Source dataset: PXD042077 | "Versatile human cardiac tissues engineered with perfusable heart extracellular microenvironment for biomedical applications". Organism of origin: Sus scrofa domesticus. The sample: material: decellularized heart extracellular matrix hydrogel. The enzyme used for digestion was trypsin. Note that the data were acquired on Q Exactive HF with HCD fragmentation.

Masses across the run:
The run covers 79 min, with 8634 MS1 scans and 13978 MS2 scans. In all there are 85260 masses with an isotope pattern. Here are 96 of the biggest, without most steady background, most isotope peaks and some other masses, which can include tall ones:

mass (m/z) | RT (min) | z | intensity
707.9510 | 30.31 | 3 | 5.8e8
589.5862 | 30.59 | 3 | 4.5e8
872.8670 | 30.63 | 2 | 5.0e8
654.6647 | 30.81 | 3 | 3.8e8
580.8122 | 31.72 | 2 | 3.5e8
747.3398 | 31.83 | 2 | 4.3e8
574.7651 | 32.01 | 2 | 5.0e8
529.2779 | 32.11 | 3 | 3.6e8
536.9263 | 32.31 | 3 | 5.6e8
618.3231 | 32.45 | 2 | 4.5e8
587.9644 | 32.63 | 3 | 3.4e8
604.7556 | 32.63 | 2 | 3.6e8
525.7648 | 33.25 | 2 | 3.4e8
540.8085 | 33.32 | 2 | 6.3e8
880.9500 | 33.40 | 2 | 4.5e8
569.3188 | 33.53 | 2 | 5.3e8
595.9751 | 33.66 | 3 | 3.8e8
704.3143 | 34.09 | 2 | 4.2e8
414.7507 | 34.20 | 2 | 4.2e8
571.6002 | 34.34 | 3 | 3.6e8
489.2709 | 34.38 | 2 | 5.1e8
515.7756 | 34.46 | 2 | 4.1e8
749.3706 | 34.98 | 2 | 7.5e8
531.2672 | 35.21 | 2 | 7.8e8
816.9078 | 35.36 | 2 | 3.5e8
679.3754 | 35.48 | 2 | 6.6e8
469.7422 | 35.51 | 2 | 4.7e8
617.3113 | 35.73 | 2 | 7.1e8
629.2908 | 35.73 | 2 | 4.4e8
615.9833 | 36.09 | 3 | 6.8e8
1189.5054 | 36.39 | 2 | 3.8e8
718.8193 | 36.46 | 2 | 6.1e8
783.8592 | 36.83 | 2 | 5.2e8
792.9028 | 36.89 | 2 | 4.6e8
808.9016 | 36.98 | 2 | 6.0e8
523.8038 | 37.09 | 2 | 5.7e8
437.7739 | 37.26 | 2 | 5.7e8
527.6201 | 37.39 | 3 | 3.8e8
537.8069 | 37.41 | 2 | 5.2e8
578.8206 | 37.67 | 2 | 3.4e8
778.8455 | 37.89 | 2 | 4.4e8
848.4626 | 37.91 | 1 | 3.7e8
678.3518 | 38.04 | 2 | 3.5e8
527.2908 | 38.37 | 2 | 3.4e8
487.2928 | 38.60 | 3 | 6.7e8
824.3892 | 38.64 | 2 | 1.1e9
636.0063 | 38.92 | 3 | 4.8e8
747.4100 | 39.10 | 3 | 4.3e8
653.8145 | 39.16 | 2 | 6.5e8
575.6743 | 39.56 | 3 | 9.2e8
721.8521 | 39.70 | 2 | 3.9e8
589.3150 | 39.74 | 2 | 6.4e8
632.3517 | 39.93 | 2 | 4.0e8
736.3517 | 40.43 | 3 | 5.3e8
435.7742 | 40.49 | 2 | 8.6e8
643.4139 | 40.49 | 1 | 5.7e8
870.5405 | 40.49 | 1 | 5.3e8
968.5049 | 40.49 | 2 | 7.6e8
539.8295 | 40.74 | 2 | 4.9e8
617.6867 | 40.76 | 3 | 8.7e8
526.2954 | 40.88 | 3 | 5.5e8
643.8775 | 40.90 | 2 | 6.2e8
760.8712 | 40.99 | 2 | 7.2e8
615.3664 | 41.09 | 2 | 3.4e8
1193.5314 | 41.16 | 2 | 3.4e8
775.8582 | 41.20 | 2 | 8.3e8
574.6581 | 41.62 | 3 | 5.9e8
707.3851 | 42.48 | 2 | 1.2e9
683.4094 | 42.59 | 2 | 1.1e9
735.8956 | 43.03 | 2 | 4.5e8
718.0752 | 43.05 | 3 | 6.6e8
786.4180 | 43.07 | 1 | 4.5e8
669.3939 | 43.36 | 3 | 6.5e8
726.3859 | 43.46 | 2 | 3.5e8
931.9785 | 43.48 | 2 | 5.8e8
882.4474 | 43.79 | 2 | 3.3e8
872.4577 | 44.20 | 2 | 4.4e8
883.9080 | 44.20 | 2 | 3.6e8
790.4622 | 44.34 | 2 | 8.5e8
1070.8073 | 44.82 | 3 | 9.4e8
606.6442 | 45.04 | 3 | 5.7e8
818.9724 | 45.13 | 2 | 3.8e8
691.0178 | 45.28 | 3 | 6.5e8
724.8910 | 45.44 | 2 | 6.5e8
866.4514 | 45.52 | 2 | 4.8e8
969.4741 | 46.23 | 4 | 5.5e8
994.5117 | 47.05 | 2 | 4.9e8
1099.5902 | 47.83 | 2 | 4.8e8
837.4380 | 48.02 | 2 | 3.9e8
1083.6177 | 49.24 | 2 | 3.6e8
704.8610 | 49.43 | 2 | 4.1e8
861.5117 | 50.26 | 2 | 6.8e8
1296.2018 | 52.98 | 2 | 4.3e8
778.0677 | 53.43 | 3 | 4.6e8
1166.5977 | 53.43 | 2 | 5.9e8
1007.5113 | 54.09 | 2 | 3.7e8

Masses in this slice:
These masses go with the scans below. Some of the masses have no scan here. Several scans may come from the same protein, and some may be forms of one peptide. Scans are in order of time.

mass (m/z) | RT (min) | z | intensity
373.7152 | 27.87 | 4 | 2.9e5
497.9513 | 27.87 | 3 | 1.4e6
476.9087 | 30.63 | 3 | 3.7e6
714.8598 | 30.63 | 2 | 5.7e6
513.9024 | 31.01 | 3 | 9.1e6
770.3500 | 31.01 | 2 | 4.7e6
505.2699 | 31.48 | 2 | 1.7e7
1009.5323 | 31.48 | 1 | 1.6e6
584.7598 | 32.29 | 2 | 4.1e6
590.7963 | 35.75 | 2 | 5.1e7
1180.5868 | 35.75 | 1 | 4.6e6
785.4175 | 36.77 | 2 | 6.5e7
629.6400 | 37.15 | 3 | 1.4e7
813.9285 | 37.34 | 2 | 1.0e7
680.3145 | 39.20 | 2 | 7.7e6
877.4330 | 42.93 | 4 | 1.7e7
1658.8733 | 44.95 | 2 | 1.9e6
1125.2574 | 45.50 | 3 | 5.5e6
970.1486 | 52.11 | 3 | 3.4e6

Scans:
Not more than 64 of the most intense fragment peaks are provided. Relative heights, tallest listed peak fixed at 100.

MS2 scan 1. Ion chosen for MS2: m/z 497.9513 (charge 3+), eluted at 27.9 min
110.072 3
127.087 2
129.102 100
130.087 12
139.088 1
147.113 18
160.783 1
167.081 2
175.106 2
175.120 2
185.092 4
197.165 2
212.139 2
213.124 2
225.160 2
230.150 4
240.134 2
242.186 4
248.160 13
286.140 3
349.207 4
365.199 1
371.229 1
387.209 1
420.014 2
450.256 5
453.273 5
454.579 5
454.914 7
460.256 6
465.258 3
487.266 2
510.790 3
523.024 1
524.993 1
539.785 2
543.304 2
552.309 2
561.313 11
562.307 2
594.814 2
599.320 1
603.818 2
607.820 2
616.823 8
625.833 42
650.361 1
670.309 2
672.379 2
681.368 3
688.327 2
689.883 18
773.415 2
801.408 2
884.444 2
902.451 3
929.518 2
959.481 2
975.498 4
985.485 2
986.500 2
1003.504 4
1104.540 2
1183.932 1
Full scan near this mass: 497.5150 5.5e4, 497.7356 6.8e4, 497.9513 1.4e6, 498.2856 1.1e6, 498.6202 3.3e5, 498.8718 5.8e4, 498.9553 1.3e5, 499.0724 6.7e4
Top hit: LKETDRVSITTTK
Probability correct: 0.99
From: Titin (A0A8D0P1X1)
Peak assignments: 129.102 [y1-18]; 625.833 [y11^2]; 689.883 [y12^2]; 147.113 [y1]; 248.160 [y2]; 130.087 [y1-17]; 561.313 [y10^2]; 616.823 [y11-18^2]; 460.256 [y12^3]; 453.273 [y8^2]; 450.256 [y4]; 230.150 [y2-18]; 242.186 [b2]; 349.207 [y3]; 510.790 [y9^2]; 465.258 [b8^2]; 681.368 [y12-17^2]; 225.160 [b2-17]; 552.309 [y10-18^2]; 929.518 [b8]; 175.106 [y3^2]; 650.361 [y6]; 371.229 [b3]

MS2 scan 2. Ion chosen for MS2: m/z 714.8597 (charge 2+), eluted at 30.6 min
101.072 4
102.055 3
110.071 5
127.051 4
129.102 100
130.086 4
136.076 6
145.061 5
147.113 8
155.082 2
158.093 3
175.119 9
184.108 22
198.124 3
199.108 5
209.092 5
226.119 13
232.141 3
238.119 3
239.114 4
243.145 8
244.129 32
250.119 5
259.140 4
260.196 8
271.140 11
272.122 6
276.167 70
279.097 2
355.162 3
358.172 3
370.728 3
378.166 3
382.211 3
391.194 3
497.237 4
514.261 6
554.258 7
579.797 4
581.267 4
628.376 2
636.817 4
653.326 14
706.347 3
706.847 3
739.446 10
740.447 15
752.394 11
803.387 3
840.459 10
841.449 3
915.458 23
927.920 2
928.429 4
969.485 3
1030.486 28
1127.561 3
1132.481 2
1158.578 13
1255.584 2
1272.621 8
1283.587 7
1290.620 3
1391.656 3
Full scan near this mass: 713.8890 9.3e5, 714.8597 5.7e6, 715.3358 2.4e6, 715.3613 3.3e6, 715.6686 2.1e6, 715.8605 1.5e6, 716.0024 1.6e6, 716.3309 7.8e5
Top hit: [Carbamidomethyl]-VNKDYVVYDTR
Probability correct: 0.85
From: Titin (A0A8D0P1X1)
Peak assignments: 129.102 [a1]; 276.167 [y2]; 244.129 [int(KD)]; 1030.486 [y8]; 915.458 [y7]; 653.326 [y5]; 1158.578 [y9]; 752.394 [y6]; 271.140 [b2]; 175.119 [y1]; 243.145 [a2]; 1272.621 [y10]; 554.258 [y4]; 136.076 [Imm-Y]; 514.261 [b4]; 497.237 [b4-17]; 259.140 [y2-17]; 579.797 [y9^2]; 636.817 [y10^2]; 391.194 [y3]; 358.172 [int(NKD)]; 382.211 [b3-17]; 378.166 [int(DYV)]; 706.847 [p-17^2 13C]; 158.093 [y1-17]; 706.347 [p-17^2]; 279.097 [int(DY)]

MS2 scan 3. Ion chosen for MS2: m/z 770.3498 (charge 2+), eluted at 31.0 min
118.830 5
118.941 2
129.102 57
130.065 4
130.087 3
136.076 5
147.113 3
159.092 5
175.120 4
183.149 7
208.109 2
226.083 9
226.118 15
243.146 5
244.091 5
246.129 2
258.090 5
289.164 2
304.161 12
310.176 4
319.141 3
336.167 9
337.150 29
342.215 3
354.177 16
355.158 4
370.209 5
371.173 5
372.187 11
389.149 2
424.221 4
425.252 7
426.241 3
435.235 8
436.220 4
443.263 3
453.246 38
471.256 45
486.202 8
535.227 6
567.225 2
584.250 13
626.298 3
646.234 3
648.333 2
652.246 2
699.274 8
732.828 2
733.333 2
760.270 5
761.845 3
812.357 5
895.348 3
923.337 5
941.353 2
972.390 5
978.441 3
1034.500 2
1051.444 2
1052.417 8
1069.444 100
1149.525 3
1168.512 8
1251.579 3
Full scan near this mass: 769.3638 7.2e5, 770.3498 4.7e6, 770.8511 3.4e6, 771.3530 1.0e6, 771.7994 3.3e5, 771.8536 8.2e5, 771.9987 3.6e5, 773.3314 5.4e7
Top hit: ENKVPC[Carbamidomethyl]LDC[Carbamidomethyl]NYK
Probability correct: 0.99
From: Titin (A0A8D0P1X1)
Peak assignments: 1069.444 [y8]; 129.102 [y1-18]; 471.256 [b4]; 453.246 [b4-18]; 354.177 [b3-18]; 584.250 [y4]; 372.187 [b3]; 226.083 [b2-18]; 1052.417 [y8-17]; 486.202 [int(PC[Carbamidomethyl]LD)]; 1168.512 [y9]; 699.274 [y5]; 535.227 [y8^2]; 760.270 [int(PC[Carbamidomethyl]LDC[Carbamidomethyl]N)]; 258.090 [int(PC[Carbamidomethyl])]; 244.091 [b2]; 812.357 [y6]; 371.173 [int(PC[Carbamidomethyl]L)]; 243.146 [int(NK)]; 972.390 [y7]; 136.076 [Imm-Y]; 355.158 [b3-17]; 310.176 [y2]; 424.221 [y3]; 147.113 [y1]; 443.263 [a4]; 646.234 [int(PC[Carbamidomethyl]LDC[Carbamidomethyl])]; 342.215 [int(NKV)]; 130.087 [y1-17]; 389.149 [int(C[Carbamidomethyl]LD)]; 567.225 [y4-17]

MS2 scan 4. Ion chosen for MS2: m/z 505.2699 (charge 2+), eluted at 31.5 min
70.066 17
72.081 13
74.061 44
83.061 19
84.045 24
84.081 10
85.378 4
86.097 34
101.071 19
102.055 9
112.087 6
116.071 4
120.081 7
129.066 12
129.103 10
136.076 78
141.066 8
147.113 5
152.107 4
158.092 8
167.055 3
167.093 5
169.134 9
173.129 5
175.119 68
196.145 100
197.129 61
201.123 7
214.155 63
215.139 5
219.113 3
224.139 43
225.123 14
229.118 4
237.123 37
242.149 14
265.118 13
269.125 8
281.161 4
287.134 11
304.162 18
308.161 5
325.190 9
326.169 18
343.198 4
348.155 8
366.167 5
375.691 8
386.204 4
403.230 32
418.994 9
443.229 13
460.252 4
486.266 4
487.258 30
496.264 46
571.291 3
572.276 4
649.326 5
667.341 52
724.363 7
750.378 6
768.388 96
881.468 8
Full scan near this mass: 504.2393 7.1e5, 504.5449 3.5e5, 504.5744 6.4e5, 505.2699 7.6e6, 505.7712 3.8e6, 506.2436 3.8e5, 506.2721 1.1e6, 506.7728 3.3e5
Top hit: QLTYTVER
Probability correct: 0.99
From: Titin (A0A8D0P1X1)
Peak assignments: 768.388 [y6]; 136.076 [Imm-Y]; 175.119 [y1]; 214.155 [a2]; 197.129 [int(LT-18)]; 667.341 [y5]; 496.264 [p-18^2]; 74.061 [Imm-T]; 224.139 [b2-18]; 237.123 [int(TY-28)]; 86.097 [Imm-L/I]; 403.230 [y3]; 84.045 [Imm-E-18]; 101.071 [a1]; 326.169 [b3-17]; 304.162 [y2]; 242.149 [b2]; 225.123 [b2-17]; 72.081 [Imm-V]; 265.118 [int(TY)]; 287.134 [y2-17]; 325.190 [b3-18]; 102.055 [Imm-E]; 881.468 [y7]; 375.691 [y6-18^2]; 158.092 [y1-17]; 348.155 [int(TYT-18)]; 201.123 [int(TV)]; 112.087 [Imm-R-17]; 750.378 [y6-18]; 173.129 [int(TV-28)]; 366.167 [int(TYT)]; 649.326 [y5-18]; 215.139 [int(LT)]; 386.204 [y3-17]; 486.266 [y4-18]; 229.118 [int(VE)]; 343.198 [b3]

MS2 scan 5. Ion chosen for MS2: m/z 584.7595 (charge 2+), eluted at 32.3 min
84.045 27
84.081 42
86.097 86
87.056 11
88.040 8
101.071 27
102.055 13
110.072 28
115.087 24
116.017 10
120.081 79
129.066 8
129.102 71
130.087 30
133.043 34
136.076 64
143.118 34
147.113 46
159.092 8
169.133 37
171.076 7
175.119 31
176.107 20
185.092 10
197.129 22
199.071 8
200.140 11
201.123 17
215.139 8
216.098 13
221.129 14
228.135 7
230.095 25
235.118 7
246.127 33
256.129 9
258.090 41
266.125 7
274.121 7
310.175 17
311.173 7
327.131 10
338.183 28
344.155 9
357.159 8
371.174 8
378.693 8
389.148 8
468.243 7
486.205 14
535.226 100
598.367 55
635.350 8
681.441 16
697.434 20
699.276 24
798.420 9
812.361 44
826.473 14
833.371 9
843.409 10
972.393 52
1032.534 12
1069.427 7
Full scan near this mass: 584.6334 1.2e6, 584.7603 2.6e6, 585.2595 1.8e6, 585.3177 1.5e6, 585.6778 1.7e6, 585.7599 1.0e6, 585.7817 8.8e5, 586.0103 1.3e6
Compared with scan 3, this peptide measures about 371.18 Da lighter. Shared peaks include scan 3's y1, y2, y5, y6, y7 and y8^2.
Top hit: VPC[Carbamidomethyl]LDC[Carbamidomethyl]NYK
Probability correct: 0.99
From: Titin (A0A8D0P1X1)
Peak assignments: 535.226 [y8^2]; 86.097 [Imm-L/I]; 129.102 [y1-18]; 136.076 [Imm-Y]; 972.393 [y7]; 147.113 [y1]; 812.361 [y6]; 84.081 [Imm-K-17]; 169.133 [a2]; 133.043 [Imm-C(cam)]; 130.087 [y1-17]; 699.276 [y5]; 197.129 [b2]; 310.175 [y2]; 486.205 [int(PC[Carbamidomethyl]LD)]; 87.056 [Imm-N]; 389.148 [int(C[Carbamidomethyl]LD)]; 88.040 [Imm-D]; 371.174 [int(PC[Carbamidomethyl]L)]; 357.159 [b3]

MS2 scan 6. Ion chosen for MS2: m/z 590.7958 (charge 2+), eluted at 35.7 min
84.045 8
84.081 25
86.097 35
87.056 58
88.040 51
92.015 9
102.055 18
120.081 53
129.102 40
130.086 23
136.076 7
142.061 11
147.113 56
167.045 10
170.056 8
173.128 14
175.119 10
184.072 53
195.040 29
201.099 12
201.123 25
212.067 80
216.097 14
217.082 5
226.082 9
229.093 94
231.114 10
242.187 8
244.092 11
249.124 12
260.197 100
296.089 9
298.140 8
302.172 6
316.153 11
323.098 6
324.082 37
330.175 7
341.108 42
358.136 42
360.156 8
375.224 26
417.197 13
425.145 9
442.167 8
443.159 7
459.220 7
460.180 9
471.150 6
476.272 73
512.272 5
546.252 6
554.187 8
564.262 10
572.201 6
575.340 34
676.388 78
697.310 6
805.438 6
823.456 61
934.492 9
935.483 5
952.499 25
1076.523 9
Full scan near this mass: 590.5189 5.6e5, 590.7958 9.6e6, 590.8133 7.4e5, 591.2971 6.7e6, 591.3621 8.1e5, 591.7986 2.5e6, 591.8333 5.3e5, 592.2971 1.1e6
Top hit: NNEFTVTDLK
Probability correct: 0.99
From: Titin (A0A8D0P1X1)
Peak assignments: 260.197 [y2]; 229.093 [b2]; 212.067 [b2-17]; 676.388 [y6]; 476.272 [y4]; 823.456 [y7]; 87.056 [a1]; 147.113 [y1]; 120.081 [Imm-F]; 88.040 [Imm-D]; 358.136 [b3]; 341.108 [b3-17]; 129.102 [y1-18]; 86.097 [Imm-L/I]; 575.340 [y5]; 375.224 [y3]; 952.499 [y8]; 84.081 [Imm-K-17]; 201.123 [int(TV)]; 130.086 [y1-17]; 102.055 [Imm-E]; 173.128 [int(TV-28)]; 216.097 [int(NE-28)]; 417.197 [int(TVTD)]; 249.124 [int(FT)]; 201.099 [a2]; 316.153 [int(VTD)]; 244.092 [int(NE)]; 231.114 [int(FT-18)]; 934.492 [y8-18]; 226.082 [int(NE-18)]; 242.187 [y2-18]; 84.045 [Imm-E-18]; 298.140 [int(VTD-18)]; 302.172 [int(TVT)]; 217.082 [int(TD)]

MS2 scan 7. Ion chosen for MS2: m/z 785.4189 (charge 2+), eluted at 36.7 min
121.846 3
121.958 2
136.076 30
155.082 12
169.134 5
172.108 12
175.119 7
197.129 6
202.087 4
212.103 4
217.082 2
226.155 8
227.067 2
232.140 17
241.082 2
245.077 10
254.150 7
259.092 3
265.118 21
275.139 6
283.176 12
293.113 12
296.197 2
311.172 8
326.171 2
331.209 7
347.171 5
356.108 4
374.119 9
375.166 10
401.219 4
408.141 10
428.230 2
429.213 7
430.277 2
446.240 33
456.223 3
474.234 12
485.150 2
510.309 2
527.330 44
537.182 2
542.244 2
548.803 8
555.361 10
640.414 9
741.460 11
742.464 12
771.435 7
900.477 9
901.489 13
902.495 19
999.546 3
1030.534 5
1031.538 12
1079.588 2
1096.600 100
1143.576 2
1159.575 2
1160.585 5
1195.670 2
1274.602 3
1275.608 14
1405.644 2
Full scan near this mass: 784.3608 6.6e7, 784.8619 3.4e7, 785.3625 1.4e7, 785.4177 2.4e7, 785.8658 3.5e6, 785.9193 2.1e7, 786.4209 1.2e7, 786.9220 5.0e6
Top hit: YGPGVPVESEPIVAR
Probability correct: 0.99
From: Titin (A0A8D0P1X1)
Peak assignments: 1096.600 [y10]; 446.240 [a5]; 136.076 [Imm-Y]; 474.234 [b5]; 375.166 [b4]; 555.361 [y5]; 900.477 [y8]; 548.803 [y10^2]; 311.172 [int(GPGV)]; 175.119 [y1]; 771.435 [y7]; 254.150 [int(PGV)]; 347.171 [a4]; 212.103 [int(GPG)]; 999.546 [y9]; 456.223 [b5-18]; 326.171 [int(PVE)]; 542.244 [int(PVESE)]; 296.197 [int(VPV)]; 1195.670 [y11]
Another precursor seems to contribute: YEDEEC[Carbamidomethyl]TLPVVGR (2+, m/z 783.86): 232.140 [y2]; 293.113 [b2]; 331.209 [y3]; 408.141 [b3]; 430.277 [y4]; 527.330 [y5]; 537.182 [b4]; 640.414 [y6]; 741.460 [y7]; 901.489 [y8]; 1030.534 [y9]; 1159.575 [y10]; 1274.602 [y11]

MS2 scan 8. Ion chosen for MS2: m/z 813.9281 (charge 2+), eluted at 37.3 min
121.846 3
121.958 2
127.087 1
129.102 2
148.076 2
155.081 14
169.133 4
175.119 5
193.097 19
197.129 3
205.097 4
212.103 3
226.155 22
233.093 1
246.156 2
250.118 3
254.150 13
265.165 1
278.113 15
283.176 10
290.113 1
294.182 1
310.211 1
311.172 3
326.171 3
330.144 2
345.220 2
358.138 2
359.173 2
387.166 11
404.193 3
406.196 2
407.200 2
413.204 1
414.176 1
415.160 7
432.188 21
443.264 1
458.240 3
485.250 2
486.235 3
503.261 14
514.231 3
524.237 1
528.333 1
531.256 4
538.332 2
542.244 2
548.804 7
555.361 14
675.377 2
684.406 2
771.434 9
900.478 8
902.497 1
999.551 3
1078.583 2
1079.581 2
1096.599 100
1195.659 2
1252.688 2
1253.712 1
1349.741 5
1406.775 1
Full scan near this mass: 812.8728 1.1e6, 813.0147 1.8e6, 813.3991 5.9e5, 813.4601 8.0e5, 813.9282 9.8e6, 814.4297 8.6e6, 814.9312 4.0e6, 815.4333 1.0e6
Against scan 7, this peptide measures about 57.02 Da heavier. Shared peaks include scan 7's y1, y5, y7, y8, y9, y10, y10^2 and y11. Moved by the same mass: scan 7's b4 to 432.188, b5 to 531.256.
Top hit: [Carbamidomethyl]-YGPGVPVESEPIVAR
Probability correct: 0.80
From: Titin (A0A8D0P1X1), if the peptide is right
Peak assignments: 1096.599 [y10]; 432.188 [b4]; 193.097 [a1]; 278.113 [b2]; 503.261 [a5]; 155.081 [int(GP)]; 555.361 [y5]; 254.150 [int(PGV)]; 771.434 [y7]; 900.478 [y8]; 548.804 [y10^2]; 1349.741 [y13]; 175.119 [y1]; 169.133 [int(VP-28)]; 531.256 [b5]; 212.103 [int(GPG)]; 197.129 [int(VP)]; 250.118 [a2]; 326.171 [int(PVE)]; 404.193 [a4]; 999.551 [y9]; 311.172 [int(GPGV)]; 675.377 [y13^2]; 1079.581 [y10-17]; 542.244 [int(PVESE)]; 1195.659 [y11]; 246.156 [y2]; 1252.688 [y12]; 684.406 [y6]; 538.332 [y5-17]; 1078.583 [y10-18]; 127.087 [int(GP-28)]; 414.176 [b4-18]; 1406.775 [y14]; 413.204 [int(PVES)]; 310.211 [int(PIV)]

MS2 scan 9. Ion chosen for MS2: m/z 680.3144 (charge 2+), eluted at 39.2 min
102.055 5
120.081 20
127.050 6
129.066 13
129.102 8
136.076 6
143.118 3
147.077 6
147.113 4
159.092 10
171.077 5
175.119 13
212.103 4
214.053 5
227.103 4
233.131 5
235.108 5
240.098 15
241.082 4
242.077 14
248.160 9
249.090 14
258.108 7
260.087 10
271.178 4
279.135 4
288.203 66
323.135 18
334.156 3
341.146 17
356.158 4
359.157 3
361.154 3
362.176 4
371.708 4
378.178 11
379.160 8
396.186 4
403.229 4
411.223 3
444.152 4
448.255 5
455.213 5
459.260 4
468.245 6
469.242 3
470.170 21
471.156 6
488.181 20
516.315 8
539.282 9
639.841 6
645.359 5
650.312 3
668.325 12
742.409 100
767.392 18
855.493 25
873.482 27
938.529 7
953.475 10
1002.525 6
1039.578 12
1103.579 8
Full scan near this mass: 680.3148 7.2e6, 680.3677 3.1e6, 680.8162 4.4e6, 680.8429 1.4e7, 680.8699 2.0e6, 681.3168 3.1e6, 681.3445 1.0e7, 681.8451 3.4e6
Top hit: GSDFWVEAGYTK
Probability correct: 0.99
From: Titin (A0A8D0P1X1)
Peak assignments: 120.081 [Imm-F]; 767.392 [y7]; 240.098 [int(EAG-18)]; 242.077 [b3-18]; 668.325 [y6]; 159.092 [Imm-W]; 260.087 [b3]; 953.475 [y8]; 539.282 [y5]; 248.160 [y2]; 129.102 [y1-18]; 258.108 [int(EAG)]; 136.076 [Imm-Y]; 468.245 [y4]; 127.050 [b2-18]; 102.055 [Imm-E]; 147.113 [y1]; 411.223 [y3]; 650.312 [y6-18]

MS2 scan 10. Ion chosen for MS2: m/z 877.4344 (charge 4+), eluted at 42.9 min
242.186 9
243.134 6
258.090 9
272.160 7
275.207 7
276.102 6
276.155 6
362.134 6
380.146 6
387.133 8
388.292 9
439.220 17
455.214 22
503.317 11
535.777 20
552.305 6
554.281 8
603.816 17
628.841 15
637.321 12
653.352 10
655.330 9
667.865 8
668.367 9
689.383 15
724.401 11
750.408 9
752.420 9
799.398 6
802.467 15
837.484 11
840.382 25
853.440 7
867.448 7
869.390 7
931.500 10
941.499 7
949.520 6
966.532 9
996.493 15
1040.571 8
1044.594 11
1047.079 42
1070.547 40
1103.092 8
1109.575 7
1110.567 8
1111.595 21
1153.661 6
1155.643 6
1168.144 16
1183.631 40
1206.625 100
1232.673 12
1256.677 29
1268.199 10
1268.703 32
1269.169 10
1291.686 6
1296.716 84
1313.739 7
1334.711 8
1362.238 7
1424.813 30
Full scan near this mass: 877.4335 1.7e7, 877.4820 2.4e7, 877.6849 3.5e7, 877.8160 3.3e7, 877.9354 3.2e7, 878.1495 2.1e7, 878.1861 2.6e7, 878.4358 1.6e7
Top hit: GMSEYSESTAEIEPVERLEIPDLELADDLKK
Probability correct: 0.99
From: Titin (A0A8D0P1X1)
Peak assignments: 1047.079 [y18^2]; 1256.677 [y11]; 455.214 [int(EPVE)]; 1111.595 [y19^2]; 1168.144 [y20^2]; 628.841 [y11^2]; 802.467 [y7]; 689.383 [y6]; 1232.673 [y21^2]; 724.401 [int(PVERLE)]; 503.317 [y4]; 1044.594 [y9]; 931.500 [y8]; 1268.199 [y22^2]; 388.292 [y3]; 258.090 [b3-18]; 1103.092 [y19-17^2]; 387.133 [b4-18]; 1362.238 [y24^2]; 275.207 [y2]; 380.146 [int(SEY)]; 362.134 [int(SEY-18)]; 276.102 [b3]

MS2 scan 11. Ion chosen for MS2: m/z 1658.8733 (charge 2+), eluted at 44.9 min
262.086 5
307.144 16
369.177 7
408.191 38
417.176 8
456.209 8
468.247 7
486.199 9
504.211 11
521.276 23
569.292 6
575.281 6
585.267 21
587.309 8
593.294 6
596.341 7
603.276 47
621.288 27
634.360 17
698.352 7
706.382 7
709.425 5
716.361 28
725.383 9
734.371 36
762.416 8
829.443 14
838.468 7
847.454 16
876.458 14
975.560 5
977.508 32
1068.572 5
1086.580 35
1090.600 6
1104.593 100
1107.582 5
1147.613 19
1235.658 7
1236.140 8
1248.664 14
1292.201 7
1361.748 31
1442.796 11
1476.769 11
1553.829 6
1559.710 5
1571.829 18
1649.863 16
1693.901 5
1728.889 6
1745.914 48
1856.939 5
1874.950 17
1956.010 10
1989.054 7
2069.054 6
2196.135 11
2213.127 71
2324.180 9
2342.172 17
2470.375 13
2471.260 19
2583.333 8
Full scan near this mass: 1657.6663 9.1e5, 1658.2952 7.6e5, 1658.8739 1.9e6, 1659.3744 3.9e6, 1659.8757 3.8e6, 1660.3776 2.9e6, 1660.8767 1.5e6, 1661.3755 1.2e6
Top hit: EAFSSVIIKEPQIEPTADLTGITNQLITC[Carbamidomethyl]K
Probability correct: 0.99
From: Titin (A0A8D0P1X1)
Peak assignments: 1104.593 [b10]; 2213.127 [y20]; 1745.914 [y16]; 603.276 [b6-18]; 408.191 [y3]; 734.371 [b7]; 1086.580 [b10-18]; 977.508 [y8]; 1361.748 [y12]; 716.361 [b7-18]; 621.288 [b6]; 521.276 [y4]; 1147.613 [y10]; 1571.829 [b14]; 2342.172 [y21]; 1874.950 [y17]; 634.360 [y5]; 1649.863 [p-18^2]; 307.144 [y2]; 847.454 [b8]; 829.443 [b8-18]; 1248.664 [y11]; 876.458 [y7]; 1442.796 [b13]; 1476.769 [y13]; 504.211 [b5-18]; 2196.135 [y20-17]; 1956.010 [b18]; 2324.180 [y21-18]; 762.416 [y6]; 417.176 [b4-18]; 1235.658 [y22^2]; 1292.201 [y23^2]; 706.382 [a7]; 468.247 [int(EPQI)]; 593.294 [a6]; 1728.889 [y16-17]; 1553.829 [b14-18]; 1090.600 [y9]; 2069.054 [b19]; 975.560 [b9]; 262.086 [int(TC[Carbamidomethyl])]; 1856.939 [y17-18]

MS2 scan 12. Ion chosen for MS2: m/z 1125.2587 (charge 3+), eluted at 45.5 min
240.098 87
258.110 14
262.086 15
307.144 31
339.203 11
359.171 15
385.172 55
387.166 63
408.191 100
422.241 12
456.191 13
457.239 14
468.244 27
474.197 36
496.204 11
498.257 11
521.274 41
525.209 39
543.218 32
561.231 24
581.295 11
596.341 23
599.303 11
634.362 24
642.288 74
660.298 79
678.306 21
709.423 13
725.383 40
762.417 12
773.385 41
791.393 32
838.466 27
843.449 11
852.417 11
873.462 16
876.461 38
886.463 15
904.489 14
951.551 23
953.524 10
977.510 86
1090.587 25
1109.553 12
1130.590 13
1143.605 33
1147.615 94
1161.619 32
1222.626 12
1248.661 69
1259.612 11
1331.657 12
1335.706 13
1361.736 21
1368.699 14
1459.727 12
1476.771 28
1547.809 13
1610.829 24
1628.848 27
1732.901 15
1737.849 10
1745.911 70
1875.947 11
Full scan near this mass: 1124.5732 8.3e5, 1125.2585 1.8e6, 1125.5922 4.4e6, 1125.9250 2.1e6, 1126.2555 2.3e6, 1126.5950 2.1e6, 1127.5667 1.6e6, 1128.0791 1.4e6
Top hit: E[Carbamidomethyl]AFSSVIIKEPQIEPTADLTGITNQLITC[Carbamidomethyl]K
Probability correct: 0.35
Could also be: [Carbamidomethyl]-EAFSSVIIKEPQIEPTADLTGITNQLITC[Carbamidomethyl]K, probability 0.05
From: Titin (A0A8D0P1X1), if the peptide is right
Peak assignments, assuming the first: 408.191 [y3]; 1147.615 [y10]; 240.098 [b2-18]; 977.510 [y8]; 660.298 [b6-18]; 1745.911 [y16]; 1248.661 [y11]; 387.166 [b3-18]; 385.172 [int(PTAD)]; 773.385 [b7-18]; 521.274 [y4]; 876.461 [y7]; 474.197 [b4-18]; 1143.605 [b10-18]; 791.393 [b7]; 1161.619 [b10]; 307.144 [y2]; 1476.771 [y13]; 468.244 [int(EPQI)]; 1628.848 [b14]; 1090.587 [y9]; 561.231 [b5-18]; 1610.829 [b14-18]; 634.362 [y5]; 1361.736 [y12]; 678.306 [b6]; 873.462 [y16^2]; 886.463 [b8-18]; 262.086 [int(TC[Carbamidomethyl])]; 258.110 [b2]; 457.239 [int(ITNQ)]; 1130.590 [y10-17]; 1547.809 [y14]; 762.417 [y6]; 599.303 [int(PTADLT)]; 339.203 [int(PQI)]; 498.257 [int(PTADL)]

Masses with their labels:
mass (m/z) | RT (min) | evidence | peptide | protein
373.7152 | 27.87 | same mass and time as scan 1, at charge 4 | LKETDRVSITTTK | Titin (A0A8D0P1X1)
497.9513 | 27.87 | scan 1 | LKETDRVSITTTK | Titin (A0A8D0P1X1)
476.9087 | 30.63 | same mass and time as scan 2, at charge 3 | [Carbamidomethyl]-VNKDYVVYDTR | Titin (A0A8D0P1X1)
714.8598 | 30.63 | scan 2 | [Carbamidomethyl]-VNKDYVVYDTR | Titin (A0A8D0P1X1)
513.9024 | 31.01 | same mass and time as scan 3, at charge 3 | ENKVPC[Carbamidomethyl]LDC[Carbamidomethyl]NYK | Titin (A0A8D0P1X1)
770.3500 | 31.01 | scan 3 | ENKVPC[Carbamidomethyl]LDC[Carbamidomethyl]NYK | Titin (A0A8D0P1X1)
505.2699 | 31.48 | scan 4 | QLTYTVER | Titin (A0A8D0P1X1)
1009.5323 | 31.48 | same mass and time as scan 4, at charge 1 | QLTYTVER | Titin (A0A8D0P1X1)
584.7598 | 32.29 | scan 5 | VPC[Carbamidomethyl]LDC[Carbamidomethyl]NYK | Titin (A0A8D0P1X1)
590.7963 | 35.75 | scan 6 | NNEFTVTDLK | Titin (A0A8D0P1X1)
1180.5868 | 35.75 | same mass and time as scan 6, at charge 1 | NNEFTVTDLK | Titin (A0A8D0P1X1)
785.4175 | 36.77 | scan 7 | YGPGVPVESEPIVAR | Titin (A0A8D0P1X1)
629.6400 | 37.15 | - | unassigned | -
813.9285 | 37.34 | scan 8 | [Carbamidomethyl]-YGPGVPVESEPIVAR (uncertain) | Titin (A0A8D0P1X1), if the peptide is right
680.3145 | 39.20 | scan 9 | GSDFWVEAGYTK | Titin (A0A8D0P1X1)
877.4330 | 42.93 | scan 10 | GMSEYSESTAEIEPVERLEIPDLELADDLKK | Titin (A0A8D0P1X1)
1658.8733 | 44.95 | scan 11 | EAFSSVIIKEPQIEPTADLTGITNQLITC[Carbamidomethyl]K | Titin (A0A8D0P1X1)
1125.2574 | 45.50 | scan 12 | E[Carbamidomethyl]AFSSVIIKEPQIEPTADLTGITNQLITC[Carbamidomethyl]K (only a guess) | Titin (A0A8D0P1X1), if the peptide is right
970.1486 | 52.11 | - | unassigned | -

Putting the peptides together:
- Scans 1, 2, 3, 4, 5, 6, 7, 9, 10 and 11: 10 peptides of Titin (A0A8D0P1X1). These scans cover residues 22196-22215, 22239-22268, 22296-22308, 22498-22509, 22828-22842, 22897-22907, 23007-23016 and 23032-23062 of its 27034 residues. Scans 8 and 12 may belong here too.